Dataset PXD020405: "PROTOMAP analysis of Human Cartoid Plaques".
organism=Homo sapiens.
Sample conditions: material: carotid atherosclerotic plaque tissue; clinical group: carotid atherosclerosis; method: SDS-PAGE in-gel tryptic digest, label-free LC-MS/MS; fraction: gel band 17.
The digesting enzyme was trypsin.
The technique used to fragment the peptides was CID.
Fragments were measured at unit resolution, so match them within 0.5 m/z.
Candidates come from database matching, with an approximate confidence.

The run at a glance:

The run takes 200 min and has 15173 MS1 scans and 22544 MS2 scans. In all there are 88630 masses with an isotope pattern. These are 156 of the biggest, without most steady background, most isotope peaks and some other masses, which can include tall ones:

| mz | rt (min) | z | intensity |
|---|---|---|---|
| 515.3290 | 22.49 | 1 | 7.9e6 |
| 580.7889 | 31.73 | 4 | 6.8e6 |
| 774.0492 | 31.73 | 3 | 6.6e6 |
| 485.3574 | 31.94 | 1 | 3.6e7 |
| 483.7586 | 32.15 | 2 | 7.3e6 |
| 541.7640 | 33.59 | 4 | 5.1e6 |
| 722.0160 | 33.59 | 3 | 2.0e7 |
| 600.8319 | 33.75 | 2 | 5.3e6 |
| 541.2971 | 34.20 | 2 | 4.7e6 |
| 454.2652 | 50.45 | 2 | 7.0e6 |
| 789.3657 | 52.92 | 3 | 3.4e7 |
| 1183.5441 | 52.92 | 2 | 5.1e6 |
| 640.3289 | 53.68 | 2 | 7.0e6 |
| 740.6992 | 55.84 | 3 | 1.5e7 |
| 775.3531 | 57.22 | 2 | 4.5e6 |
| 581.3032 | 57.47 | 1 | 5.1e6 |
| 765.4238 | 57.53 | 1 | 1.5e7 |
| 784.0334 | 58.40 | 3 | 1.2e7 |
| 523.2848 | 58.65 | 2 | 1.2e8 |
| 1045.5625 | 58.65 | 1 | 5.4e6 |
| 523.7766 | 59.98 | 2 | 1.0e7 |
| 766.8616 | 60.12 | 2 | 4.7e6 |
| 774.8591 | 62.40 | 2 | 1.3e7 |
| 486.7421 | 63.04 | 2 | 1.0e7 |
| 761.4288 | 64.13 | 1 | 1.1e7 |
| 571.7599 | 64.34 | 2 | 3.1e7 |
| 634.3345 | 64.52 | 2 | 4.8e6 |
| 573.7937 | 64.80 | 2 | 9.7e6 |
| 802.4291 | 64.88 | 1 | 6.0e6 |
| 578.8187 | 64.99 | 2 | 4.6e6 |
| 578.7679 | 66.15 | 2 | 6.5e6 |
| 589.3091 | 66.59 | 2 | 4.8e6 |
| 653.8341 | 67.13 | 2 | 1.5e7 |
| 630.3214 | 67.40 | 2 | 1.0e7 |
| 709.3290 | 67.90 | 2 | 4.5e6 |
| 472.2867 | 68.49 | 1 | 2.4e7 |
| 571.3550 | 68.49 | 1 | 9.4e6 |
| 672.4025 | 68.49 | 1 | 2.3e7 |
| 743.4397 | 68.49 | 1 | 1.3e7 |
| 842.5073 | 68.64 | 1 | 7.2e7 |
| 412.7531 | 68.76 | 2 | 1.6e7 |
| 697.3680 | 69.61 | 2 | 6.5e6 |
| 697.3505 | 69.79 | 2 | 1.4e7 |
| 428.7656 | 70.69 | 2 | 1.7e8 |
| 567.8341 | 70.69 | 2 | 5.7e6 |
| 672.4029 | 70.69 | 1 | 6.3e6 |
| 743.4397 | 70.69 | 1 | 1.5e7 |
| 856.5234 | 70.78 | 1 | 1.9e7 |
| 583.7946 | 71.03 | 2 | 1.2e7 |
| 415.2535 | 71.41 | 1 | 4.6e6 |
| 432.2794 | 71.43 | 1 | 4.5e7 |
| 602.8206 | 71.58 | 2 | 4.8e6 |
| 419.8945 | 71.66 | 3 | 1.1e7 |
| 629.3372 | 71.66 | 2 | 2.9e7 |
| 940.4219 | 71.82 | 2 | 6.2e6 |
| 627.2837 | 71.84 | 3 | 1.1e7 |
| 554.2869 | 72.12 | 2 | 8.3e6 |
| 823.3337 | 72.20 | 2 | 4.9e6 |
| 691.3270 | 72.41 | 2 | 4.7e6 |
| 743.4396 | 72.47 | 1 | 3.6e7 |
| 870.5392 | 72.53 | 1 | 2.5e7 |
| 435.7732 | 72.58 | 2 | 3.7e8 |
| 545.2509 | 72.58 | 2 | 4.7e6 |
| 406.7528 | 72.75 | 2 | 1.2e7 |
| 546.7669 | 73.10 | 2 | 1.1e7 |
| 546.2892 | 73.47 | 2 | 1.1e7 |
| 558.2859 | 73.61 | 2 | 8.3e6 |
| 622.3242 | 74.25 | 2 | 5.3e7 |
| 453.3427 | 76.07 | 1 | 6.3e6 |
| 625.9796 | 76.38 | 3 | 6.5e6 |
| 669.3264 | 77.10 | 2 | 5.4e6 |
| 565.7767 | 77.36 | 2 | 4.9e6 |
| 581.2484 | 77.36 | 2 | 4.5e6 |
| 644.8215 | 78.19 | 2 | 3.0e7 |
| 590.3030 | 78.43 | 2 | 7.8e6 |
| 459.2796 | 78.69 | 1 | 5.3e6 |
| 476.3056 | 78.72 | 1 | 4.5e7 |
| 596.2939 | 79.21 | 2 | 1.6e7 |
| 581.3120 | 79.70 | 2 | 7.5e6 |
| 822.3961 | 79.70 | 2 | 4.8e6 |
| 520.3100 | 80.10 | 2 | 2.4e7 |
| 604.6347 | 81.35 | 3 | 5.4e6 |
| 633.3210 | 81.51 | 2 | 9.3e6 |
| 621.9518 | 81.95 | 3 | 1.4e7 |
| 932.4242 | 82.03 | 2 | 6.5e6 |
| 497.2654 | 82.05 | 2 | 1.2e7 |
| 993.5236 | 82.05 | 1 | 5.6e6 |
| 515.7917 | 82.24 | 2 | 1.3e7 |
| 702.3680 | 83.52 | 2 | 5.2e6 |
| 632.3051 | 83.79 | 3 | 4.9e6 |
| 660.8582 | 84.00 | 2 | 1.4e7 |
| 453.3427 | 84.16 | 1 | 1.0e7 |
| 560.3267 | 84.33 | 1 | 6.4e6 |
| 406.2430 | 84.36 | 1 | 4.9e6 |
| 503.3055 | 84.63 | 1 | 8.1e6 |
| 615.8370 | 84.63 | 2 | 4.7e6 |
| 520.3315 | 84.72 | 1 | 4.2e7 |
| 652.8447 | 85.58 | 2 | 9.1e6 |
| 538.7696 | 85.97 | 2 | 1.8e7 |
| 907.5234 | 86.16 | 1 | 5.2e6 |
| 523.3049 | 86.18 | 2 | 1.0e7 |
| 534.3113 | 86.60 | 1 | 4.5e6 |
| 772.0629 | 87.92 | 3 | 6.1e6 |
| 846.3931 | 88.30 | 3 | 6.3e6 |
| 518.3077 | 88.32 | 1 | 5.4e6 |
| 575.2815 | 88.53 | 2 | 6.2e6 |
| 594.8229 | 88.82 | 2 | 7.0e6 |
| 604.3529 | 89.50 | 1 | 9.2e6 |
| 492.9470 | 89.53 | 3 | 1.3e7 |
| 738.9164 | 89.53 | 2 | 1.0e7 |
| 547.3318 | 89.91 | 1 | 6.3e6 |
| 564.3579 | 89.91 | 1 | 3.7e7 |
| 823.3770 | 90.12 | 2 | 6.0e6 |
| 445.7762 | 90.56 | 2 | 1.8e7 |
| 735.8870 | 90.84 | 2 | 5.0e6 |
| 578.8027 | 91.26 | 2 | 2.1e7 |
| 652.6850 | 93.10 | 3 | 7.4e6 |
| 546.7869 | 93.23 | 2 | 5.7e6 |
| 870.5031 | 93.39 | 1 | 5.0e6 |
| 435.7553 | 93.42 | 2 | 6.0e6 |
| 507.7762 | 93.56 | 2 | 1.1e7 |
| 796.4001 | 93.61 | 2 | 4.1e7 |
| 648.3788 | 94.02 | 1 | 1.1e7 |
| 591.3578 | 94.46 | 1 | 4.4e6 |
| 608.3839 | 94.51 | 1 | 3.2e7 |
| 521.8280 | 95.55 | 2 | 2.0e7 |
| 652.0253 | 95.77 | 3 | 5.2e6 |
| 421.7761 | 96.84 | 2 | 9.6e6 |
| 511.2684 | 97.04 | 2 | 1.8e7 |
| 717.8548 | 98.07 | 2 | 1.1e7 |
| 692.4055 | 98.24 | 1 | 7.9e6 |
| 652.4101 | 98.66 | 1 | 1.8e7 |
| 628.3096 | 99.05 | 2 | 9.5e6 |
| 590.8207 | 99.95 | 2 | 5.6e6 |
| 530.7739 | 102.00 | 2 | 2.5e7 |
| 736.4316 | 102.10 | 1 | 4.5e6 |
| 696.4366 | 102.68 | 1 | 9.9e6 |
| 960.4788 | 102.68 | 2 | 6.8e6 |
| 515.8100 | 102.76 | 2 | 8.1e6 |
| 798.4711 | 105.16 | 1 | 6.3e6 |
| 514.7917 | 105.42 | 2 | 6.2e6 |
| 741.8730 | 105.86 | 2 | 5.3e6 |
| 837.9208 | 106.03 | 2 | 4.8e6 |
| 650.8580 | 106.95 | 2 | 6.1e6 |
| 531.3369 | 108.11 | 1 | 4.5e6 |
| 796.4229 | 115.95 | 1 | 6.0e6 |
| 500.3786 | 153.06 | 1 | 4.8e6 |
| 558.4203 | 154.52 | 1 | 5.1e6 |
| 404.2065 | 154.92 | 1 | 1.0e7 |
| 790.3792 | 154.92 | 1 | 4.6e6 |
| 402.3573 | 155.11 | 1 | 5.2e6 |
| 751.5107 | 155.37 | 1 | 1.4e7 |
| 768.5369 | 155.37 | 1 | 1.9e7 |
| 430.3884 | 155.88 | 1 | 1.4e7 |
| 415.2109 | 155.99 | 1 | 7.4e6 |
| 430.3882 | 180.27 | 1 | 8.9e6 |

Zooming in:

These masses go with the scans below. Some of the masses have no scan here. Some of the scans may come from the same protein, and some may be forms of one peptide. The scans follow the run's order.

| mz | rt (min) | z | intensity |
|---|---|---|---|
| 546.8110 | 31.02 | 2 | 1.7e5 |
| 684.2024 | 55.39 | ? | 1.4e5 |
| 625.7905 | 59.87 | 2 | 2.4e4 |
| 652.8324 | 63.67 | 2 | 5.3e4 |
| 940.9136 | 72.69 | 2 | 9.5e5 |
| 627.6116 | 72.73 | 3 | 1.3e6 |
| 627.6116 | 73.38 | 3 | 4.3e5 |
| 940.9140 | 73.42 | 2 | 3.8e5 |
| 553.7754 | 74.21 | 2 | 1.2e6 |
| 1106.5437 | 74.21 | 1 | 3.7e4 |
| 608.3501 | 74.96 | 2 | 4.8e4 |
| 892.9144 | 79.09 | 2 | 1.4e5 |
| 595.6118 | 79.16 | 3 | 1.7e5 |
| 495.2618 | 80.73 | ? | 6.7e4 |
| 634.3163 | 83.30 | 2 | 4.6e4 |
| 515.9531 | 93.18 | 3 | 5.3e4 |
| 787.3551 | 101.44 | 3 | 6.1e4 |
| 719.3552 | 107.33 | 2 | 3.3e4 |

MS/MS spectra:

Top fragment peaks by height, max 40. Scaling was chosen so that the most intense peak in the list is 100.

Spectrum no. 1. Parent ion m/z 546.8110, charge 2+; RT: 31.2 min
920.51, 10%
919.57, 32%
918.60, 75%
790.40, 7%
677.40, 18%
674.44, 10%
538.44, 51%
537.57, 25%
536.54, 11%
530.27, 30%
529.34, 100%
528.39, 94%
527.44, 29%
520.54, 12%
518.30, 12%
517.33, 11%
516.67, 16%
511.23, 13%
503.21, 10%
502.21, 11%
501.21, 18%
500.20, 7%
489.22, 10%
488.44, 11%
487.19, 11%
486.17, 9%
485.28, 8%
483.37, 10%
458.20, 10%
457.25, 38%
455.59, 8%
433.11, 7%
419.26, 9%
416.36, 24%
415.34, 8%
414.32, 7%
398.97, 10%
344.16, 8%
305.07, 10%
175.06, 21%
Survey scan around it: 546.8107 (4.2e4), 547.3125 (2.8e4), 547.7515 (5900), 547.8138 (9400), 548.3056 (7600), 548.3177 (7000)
Marked peaks: 175.06 -> y1; 414.32 -> b4; 416.36 -> y3; 529.34 -> y4; 530.27 -> y4 iso1; 536.54 -> precursor-H2O 2+; 674.44 -> b6; 790.40 -> y6; 919.57 -> y7; 920.51 -> y7 iso1
Proposed sequence: LGENM(+15.99)ILKR selected as M+3 (confidence 95%)
Source protein: Elongation factor Ts, mitochondrial (TSFM, P43897)

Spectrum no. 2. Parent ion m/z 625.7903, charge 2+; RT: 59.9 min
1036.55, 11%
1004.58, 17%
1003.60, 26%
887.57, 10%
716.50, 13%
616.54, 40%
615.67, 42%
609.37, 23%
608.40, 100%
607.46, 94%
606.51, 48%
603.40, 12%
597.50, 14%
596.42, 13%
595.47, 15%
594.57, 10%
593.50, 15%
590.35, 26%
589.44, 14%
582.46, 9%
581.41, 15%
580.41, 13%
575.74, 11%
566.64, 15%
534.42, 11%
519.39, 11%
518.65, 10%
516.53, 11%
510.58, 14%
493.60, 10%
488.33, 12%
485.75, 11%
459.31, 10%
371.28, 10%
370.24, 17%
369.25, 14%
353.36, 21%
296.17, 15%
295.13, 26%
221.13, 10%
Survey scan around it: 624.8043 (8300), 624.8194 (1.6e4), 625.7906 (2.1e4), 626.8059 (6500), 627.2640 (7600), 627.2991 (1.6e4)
Marked peaks: 488.33 -> y4; 534.42 -> b5; 716.50 -> y6; 1003.60 -> y9; 1004.58 -> y9 iso1
Proposed sequence: VM(+15.99)DTADLDTPR selected as M+1 (confidence 50%)
Source protein: Ras-like protein family member 12 (RASL12, Q9NYN1), if the peptide is right

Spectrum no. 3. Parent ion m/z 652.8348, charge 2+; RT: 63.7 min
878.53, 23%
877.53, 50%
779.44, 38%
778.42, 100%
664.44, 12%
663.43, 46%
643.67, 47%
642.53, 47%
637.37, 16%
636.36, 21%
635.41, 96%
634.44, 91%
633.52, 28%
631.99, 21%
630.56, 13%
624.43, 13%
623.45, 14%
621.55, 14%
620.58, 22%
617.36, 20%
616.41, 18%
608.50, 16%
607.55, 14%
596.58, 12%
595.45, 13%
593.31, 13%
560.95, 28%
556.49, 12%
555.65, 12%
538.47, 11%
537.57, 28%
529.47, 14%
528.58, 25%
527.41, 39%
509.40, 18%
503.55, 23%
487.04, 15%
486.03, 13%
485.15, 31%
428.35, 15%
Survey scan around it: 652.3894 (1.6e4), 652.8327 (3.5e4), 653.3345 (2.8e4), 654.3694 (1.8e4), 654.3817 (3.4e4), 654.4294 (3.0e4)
Marked peaks: 428.35 -> b4; 503.55 -> y8 2+; 509.40 -> b5-H2O; 527.41 -> b5; 560.95 -> y9 2+; 642.53 -> b6; 643.67 -> precursor-H2O 2+; 663.43 -> y5; 664.44 -> y5 iso1; 778.42 -> y6; 779.44 -> y6 iso1; 877.53 -> y7; 878.53 -> y7 iso1
Proposed sequence: LADKVN(+0.98)SSWQR (confidence 90%); LADKVNSSWQ(+0.98)R (confidence 5%)
Source protein: Pyridoxal phosphate homeostasis protein (PLPBP, O94903)

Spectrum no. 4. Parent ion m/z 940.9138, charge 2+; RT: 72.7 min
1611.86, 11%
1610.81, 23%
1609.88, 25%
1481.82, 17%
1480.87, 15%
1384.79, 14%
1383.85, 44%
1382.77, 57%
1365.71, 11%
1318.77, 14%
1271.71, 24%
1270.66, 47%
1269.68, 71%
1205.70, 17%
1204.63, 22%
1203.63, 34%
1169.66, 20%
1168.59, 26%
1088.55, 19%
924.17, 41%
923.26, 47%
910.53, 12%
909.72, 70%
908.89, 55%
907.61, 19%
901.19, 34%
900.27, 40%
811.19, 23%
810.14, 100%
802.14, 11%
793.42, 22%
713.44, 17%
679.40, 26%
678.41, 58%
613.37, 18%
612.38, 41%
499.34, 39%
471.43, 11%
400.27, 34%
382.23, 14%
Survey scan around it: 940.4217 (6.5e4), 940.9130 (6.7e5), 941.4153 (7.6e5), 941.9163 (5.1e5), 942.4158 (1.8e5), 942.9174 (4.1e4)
Marked peaks: 382.23 -> b3-H2O; 400.27 -> b3; 471.43 -> a4; 499.34 -> b4; 612.38 -> b5; 613.37 -> b5 iso1; 678.41 -> y5; 679.40 -> y5 iso1; 713.44 -> b6; 793.42 -> y6; 810.14 -> y13 2+; 907.61 -> y7; 1088.55 -> b9; 1168.59 -> y9; 1169.66 -> y9 iso1; 1203.63 -> b10; 1204.63 -> b10 iso1; 1269.68 -> y10; 1270.66 -> y10 iso1; 1365.71 -> y11-NH3; 1382.77 -> y11; 1383.85 -> y11 iso1; 1480.87 -> b12; 1481.82 -> y12; 1609.88 -> b13; 1610.81 -> b13 iso1
Proposed sequence: FDHVITNM(+15.99)NN(+0.98)NYEPR (confidence 95%)
Source protein: Complement C1q subcomponent subunit B (C1QB, P02746)

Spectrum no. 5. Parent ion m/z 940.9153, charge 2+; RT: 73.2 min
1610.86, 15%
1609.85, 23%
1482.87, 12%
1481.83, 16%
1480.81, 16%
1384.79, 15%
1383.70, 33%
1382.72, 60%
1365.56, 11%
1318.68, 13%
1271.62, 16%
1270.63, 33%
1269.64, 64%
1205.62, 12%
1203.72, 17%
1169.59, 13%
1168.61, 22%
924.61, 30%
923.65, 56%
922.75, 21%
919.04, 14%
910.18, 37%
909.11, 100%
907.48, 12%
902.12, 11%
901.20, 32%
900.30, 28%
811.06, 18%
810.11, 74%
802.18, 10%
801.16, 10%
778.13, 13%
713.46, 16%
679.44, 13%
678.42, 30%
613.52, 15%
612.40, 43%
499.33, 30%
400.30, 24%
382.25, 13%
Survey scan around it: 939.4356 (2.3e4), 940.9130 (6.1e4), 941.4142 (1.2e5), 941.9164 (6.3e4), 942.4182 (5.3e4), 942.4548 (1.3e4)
Same precursor as scan 4. Recurring here: that scan's b13, y5, y7, y9, y10, y11, y12 and y13 2+.
Marked peaks: 382.25 -> b3-H2O; 400.30 -> b3; 499.33 -> b4; 612.40 -> b5; 613.52 -> b5 iso1; 678.42 -> y5; 679.44 -> y5 iso1; 713.46 -> b6; 801.16 -> y13-H2O 2+; 810.11 -> y13 2+; 907.48 -> y7; 1168.61 -> y9; 1169.59 -> y9 iso1; 1203.72 -> b10; 1269.64 -> y10; 1270.63 -> y10 iso1; 1382.72 -> y11; 1383.70 -> y11 iso1; 1480.81 -> b12; 1481.83 -> y12; 1482.87 -> y12 iso1; 1609.85 -> b13; 1610.86 -> b13 iso1
Proposed sequence: FDHVITNM(+15.99)NN(+0.98)NYEPR (confidence 85%); FDHVITNM(+15.99)N(+0.98)NNYEPR (confidence 10%)
Source protein: Complement C1q subcomponent subunit B (C1QB, P02746)

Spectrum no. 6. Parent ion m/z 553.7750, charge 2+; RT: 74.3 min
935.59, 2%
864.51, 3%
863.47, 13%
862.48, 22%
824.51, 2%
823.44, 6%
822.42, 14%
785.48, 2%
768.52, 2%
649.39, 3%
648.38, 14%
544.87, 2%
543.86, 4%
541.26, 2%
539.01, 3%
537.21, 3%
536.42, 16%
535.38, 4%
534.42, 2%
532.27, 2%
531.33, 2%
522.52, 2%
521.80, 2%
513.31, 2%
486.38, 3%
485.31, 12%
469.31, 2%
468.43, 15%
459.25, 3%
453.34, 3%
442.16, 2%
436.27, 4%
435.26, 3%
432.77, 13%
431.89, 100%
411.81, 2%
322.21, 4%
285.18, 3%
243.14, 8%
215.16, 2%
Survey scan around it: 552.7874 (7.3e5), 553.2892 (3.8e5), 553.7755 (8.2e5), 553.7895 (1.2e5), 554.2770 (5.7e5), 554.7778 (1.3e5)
Marked peaks: 285.18 -> b3; 322.21 -> y2; 411.81 -> y6 2+; 435.26 -> y3; 442.16 -> b4-NH3; 459.25 -> b4; 468.43 -> y7 2+; 541.26 -> b5-NH3; 648.38 -> y5; 649.39 -> y5 iso1; 785.48 -> b7; 822.42 -> y6; 823.44 -> y6 iso1
Proposed sequence: GNLC(+71.04)VNLM(+15.99)R (confidence 90%)
Source protein: Complement C1q subcomponent subunit B (C1QB, P02746)

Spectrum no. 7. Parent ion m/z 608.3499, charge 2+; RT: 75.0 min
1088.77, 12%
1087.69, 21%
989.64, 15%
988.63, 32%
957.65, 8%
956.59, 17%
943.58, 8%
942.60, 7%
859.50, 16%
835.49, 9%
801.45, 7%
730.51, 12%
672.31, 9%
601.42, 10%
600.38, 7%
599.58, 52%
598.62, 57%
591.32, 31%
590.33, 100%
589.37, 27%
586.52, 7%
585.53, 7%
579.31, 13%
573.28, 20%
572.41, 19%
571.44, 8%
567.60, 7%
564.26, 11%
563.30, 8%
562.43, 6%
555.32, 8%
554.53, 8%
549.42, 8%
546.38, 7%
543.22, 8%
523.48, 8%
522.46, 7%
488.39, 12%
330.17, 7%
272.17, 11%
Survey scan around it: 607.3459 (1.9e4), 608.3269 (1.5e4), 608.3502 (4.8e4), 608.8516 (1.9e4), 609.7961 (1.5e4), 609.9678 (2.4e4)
Marked peaks: 488.39 -> y4; 601.42 -> y5; 730.51 -> y6; 859.50 -> y7; 988.63 -> y8; 989.64 -> y8 iso1; 1087.69 -> y9; 1088.77 -> y9 iso1
Proposed sequence: KVEEEIVTLR (confidence 99%)
Source protein: Tumor protein D54 (TPD52L2, O43399)

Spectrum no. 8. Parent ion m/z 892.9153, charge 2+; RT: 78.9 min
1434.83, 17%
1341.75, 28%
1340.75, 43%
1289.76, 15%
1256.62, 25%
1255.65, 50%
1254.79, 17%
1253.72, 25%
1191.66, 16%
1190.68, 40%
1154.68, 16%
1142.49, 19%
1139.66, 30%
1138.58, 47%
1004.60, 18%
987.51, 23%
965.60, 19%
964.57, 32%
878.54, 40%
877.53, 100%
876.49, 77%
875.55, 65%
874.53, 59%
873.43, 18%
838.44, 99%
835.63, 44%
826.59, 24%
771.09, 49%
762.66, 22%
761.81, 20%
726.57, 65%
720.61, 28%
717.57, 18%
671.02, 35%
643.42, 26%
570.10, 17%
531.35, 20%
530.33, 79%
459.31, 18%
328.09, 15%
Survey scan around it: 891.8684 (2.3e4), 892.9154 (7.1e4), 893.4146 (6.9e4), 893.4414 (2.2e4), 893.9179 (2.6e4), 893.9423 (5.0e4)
Marked peaks: 328.09 -> b3-H2O; 459.31 -> y4; 530.33 -> y5; 531.35 -> y5 iso1; 570.10 -> y10 2+; 643.42 -> y6; 671.02 -> y12 2+; 720.61 -> y13 2+; 771.09 -> y14 2+; 826.59 -> y15-H2O 2+; 835.63 -> y15 2+; 877.53 -> y8; 878.54 -> y8 iso1; 964.57 -> y9; 965.60 -> y9 iso1; 987.51 -> b9-H2O; 1138.58 -> y10; 1139.66 -> y10 iso1; 1142.49 -> b10; 1253.72 -> y11; 1254.79 -> y11 iso1; 1255.65 -> b11; 1256.62 -> b11 iso1; 1340.75 -> y12; 1341.75 -> y12 iso1
Proposed sequence: DETVSDC(+71.04)SPHIANIGR (confidence 90%)
Source protein: F-actin-capping protein subunit beta (CAPZB, P47756)

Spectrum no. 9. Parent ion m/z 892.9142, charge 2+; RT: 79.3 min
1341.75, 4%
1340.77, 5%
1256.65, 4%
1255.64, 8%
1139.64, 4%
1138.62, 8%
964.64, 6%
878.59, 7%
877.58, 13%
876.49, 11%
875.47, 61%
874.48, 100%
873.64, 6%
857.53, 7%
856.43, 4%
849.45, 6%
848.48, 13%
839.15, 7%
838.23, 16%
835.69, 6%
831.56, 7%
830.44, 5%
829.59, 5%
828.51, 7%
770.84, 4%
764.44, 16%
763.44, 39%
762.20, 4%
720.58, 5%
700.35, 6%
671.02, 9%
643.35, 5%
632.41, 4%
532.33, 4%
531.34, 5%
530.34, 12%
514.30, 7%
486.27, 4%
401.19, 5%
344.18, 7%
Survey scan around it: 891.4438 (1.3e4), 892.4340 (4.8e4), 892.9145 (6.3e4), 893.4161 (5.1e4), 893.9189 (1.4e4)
Same precursor as scan 8 and at about the same time. The peaks in common include that scan's y6, y8, y9, y10, y12, y12 2+, y13 2+ and y15 2+.
Marked peaks: 514.30 -> b5-H2O; 530.34 -> y5; 531.34 -> y5 iso1; 532.33 -> b5; 643.35 -> y6; 671.02 -> y12 2+; 720.58 -> y13 2+; 763.44 -> y7-NH3; 764.44 -> y7-NH3 iso1; 835.69 -> y15 2+; 877.58 -> y8; 878.59 -> y8 iso1; 964.64 -> y9; 1138.62 -> y10; 1139.64 -> y10 iso1; 1255.64 -> b11; 1256.65 -> b11 iso1; 1340.77 -> y12; 1341.75 -> y12 iso1
Proposed sequence: DETVSDC(+71.04)SPHIANIGR (confidence 90%)
Source protein: F-actin-capping protein subunit beta (CAPZB, P47756)

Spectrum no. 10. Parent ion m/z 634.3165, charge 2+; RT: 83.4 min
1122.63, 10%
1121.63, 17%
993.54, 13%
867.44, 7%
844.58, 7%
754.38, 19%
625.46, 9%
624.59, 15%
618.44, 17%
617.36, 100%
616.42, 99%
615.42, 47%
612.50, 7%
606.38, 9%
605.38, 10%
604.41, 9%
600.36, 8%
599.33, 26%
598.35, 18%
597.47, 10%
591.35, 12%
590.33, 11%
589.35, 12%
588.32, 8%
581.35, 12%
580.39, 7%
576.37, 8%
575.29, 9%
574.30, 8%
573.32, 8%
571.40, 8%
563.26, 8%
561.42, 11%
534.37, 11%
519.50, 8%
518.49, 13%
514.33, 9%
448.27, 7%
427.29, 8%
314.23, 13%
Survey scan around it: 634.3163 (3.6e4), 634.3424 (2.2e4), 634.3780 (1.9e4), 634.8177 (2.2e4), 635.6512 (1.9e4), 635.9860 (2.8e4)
Marked peaks: 514.33 -> b5; 534.37 -> y10 2+; 561.42 -> b11 2+; 571.40 -> b6; 754.38 -> y7; 867.44 -> y8; 993.54 -> b10; 1121.63 -> b11; 1122.63 -> b11 iso1
Proposed sequence: SLAELGGHLDQQ (confidence 90%)
Source protein: Apolipoprotein A-IV (APOA4, P06727)

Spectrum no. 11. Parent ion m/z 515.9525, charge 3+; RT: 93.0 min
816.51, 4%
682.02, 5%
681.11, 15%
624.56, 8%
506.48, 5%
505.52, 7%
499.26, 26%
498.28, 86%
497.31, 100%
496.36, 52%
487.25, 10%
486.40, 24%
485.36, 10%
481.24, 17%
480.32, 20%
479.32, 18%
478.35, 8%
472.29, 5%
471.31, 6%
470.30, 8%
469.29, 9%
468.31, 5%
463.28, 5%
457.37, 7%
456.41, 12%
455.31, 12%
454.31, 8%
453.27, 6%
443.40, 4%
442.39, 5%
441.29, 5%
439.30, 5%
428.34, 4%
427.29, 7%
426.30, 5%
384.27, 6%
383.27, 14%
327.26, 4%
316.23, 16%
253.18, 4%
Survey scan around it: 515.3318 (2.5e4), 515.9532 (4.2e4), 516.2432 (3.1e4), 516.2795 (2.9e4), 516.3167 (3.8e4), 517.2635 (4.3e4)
Marked peaks: 383.27 -> b7 2+ or y9 3+; 454.31 -> y11 3+; 624.56 -> y10 2+; 681.11 -> y11 2+
Proposed sequence: SPLTRPLFISEER selected as M+1 (confidence 35%)
Source protein: Ras-like protein family member 12 (RASL12, Q9NYN1), if the peptide is right

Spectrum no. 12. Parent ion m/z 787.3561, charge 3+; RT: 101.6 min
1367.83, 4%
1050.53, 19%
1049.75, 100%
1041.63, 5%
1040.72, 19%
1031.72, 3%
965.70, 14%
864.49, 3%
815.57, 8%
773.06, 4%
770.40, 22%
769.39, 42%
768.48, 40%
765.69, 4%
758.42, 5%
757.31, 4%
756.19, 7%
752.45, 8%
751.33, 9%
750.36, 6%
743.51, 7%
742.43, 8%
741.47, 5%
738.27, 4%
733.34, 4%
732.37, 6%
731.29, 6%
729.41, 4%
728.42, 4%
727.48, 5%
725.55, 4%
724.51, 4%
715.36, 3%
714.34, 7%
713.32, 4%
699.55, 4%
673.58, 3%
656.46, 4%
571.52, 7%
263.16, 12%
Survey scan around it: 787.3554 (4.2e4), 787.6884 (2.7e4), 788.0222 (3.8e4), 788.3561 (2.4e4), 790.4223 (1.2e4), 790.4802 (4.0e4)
Marked peaks: 263.16 -> y2; 713.32 -> b7-H2O; 731.29 -> b7; 750.36 -> b16-H2O 2+; 815.57 -> y17 2+; 864.49 -> b18 2+; 965.70 -> b20 2+; 1040.72 -> b22-H2O 2+; 1049.75 -> b22 2+
Proposed sequence: EN(+0.98)GSDNLPSSAGSGDKPLSDPAPF (confidence 50%); ENGSDN(+0.98)LPSSAGSGDKPLSDPAPF (confidence 5%)
Source protein: Tumor protein D54 (TPD52L2, O43399), if the peptide is right

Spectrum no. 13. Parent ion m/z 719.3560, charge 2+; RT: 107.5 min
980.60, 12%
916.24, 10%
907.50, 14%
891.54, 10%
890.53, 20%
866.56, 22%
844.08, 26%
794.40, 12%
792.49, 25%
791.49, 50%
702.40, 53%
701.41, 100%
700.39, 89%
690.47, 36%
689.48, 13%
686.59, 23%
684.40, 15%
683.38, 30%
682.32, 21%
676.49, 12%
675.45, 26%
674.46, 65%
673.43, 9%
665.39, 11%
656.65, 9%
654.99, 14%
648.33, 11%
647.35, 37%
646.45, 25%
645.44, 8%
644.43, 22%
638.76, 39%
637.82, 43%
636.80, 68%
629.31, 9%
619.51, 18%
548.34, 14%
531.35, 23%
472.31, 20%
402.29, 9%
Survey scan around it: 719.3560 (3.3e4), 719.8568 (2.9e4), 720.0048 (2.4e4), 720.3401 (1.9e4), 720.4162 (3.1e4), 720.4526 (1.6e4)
Marked peaks: 402.29 -> y3; 531.35 -> y4; 548.34 -> b5; 619.51 -> y10 2+; 629.31 -> b6-H2O; 644.43 -> y5; 645.44 -> y5 iso1; 647.35 -> b6; 648.33 -> b6 iso1; 791.49 -> y6; 792.49 -> y6 iso1; 794.40 -> b7; 890.53 -> y7; 891.54 -> y7 iso1; 907.50 -> b8
Proposed sequence: AEM(+15.99)EAVFLENLR (confidence 99%)
Source protein: Putative hydroxypyruvate isomerase (HYI, Q5T013)

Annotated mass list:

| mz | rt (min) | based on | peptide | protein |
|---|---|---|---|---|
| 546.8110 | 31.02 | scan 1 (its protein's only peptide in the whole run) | LGENM(+15.99)ILKR selected as M+3 | TSFM (rests on one peptide) |
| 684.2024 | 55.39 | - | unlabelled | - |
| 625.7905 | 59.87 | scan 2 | VM(+15.99)DTADLDTPR selected as M+1 (uncertain) | RASL12, if the peptide is right |
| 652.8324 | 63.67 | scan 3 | LADKVN(+0.98)SSWQR (site uncertain) | PLPBP |
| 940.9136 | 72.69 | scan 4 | FDHVITNM(+15.99)NN(+0.98)NYEPR | C1QB |
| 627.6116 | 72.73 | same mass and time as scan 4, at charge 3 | FDHVITNM(+15.99)NN(+0.98)NYEPR | C1QB |
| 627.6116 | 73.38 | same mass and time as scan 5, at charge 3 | FDHVITNM(+15.99)NN(+0.98)NYEPR (site uncertain) | C1QB |
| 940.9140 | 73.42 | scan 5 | FDHVITNM(+15.99)NN(+0.98)NYEPR (site uncertain) | C1QB |
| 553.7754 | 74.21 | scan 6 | GNLC(+71.04)VNLM(+15.99)R | C1QB |
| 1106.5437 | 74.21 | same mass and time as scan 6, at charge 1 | GNLC(+71.04)VNLM(+15.99)R | C1QB |
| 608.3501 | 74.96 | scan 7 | KVEEEIVTLR | TPD52L2 |
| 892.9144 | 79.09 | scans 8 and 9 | DETVSDC(+71.04)SPHIANIGR | CAPZB |
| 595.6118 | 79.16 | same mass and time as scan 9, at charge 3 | DETVSDC(+71.04)SPHIANIGR | CAPZB |
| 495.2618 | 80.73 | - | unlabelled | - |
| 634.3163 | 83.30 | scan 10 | SLAELGGHLDQQ | APOA4 |
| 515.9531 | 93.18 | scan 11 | SPLTRPLFISEER selected as M+1 (only a guess) | RASL12, if the peptide is right |
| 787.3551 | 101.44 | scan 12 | EN(+0.98)GSDNLPSSAGSGDKPLSDPAPF (only a guess) | TPD52L2, if the peptide is right |
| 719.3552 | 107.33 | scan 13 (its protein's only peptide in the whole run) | AEM(+15.99)EAVFLENLR | HYI (rests on one peptide) |

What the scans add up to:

- Scans 4, 5 and 6: 2 peptides of Complement C1q subcomponent subunit B (C1QB, P02746). These scans cover residues 142-156 and 178-186 of its 253 residues.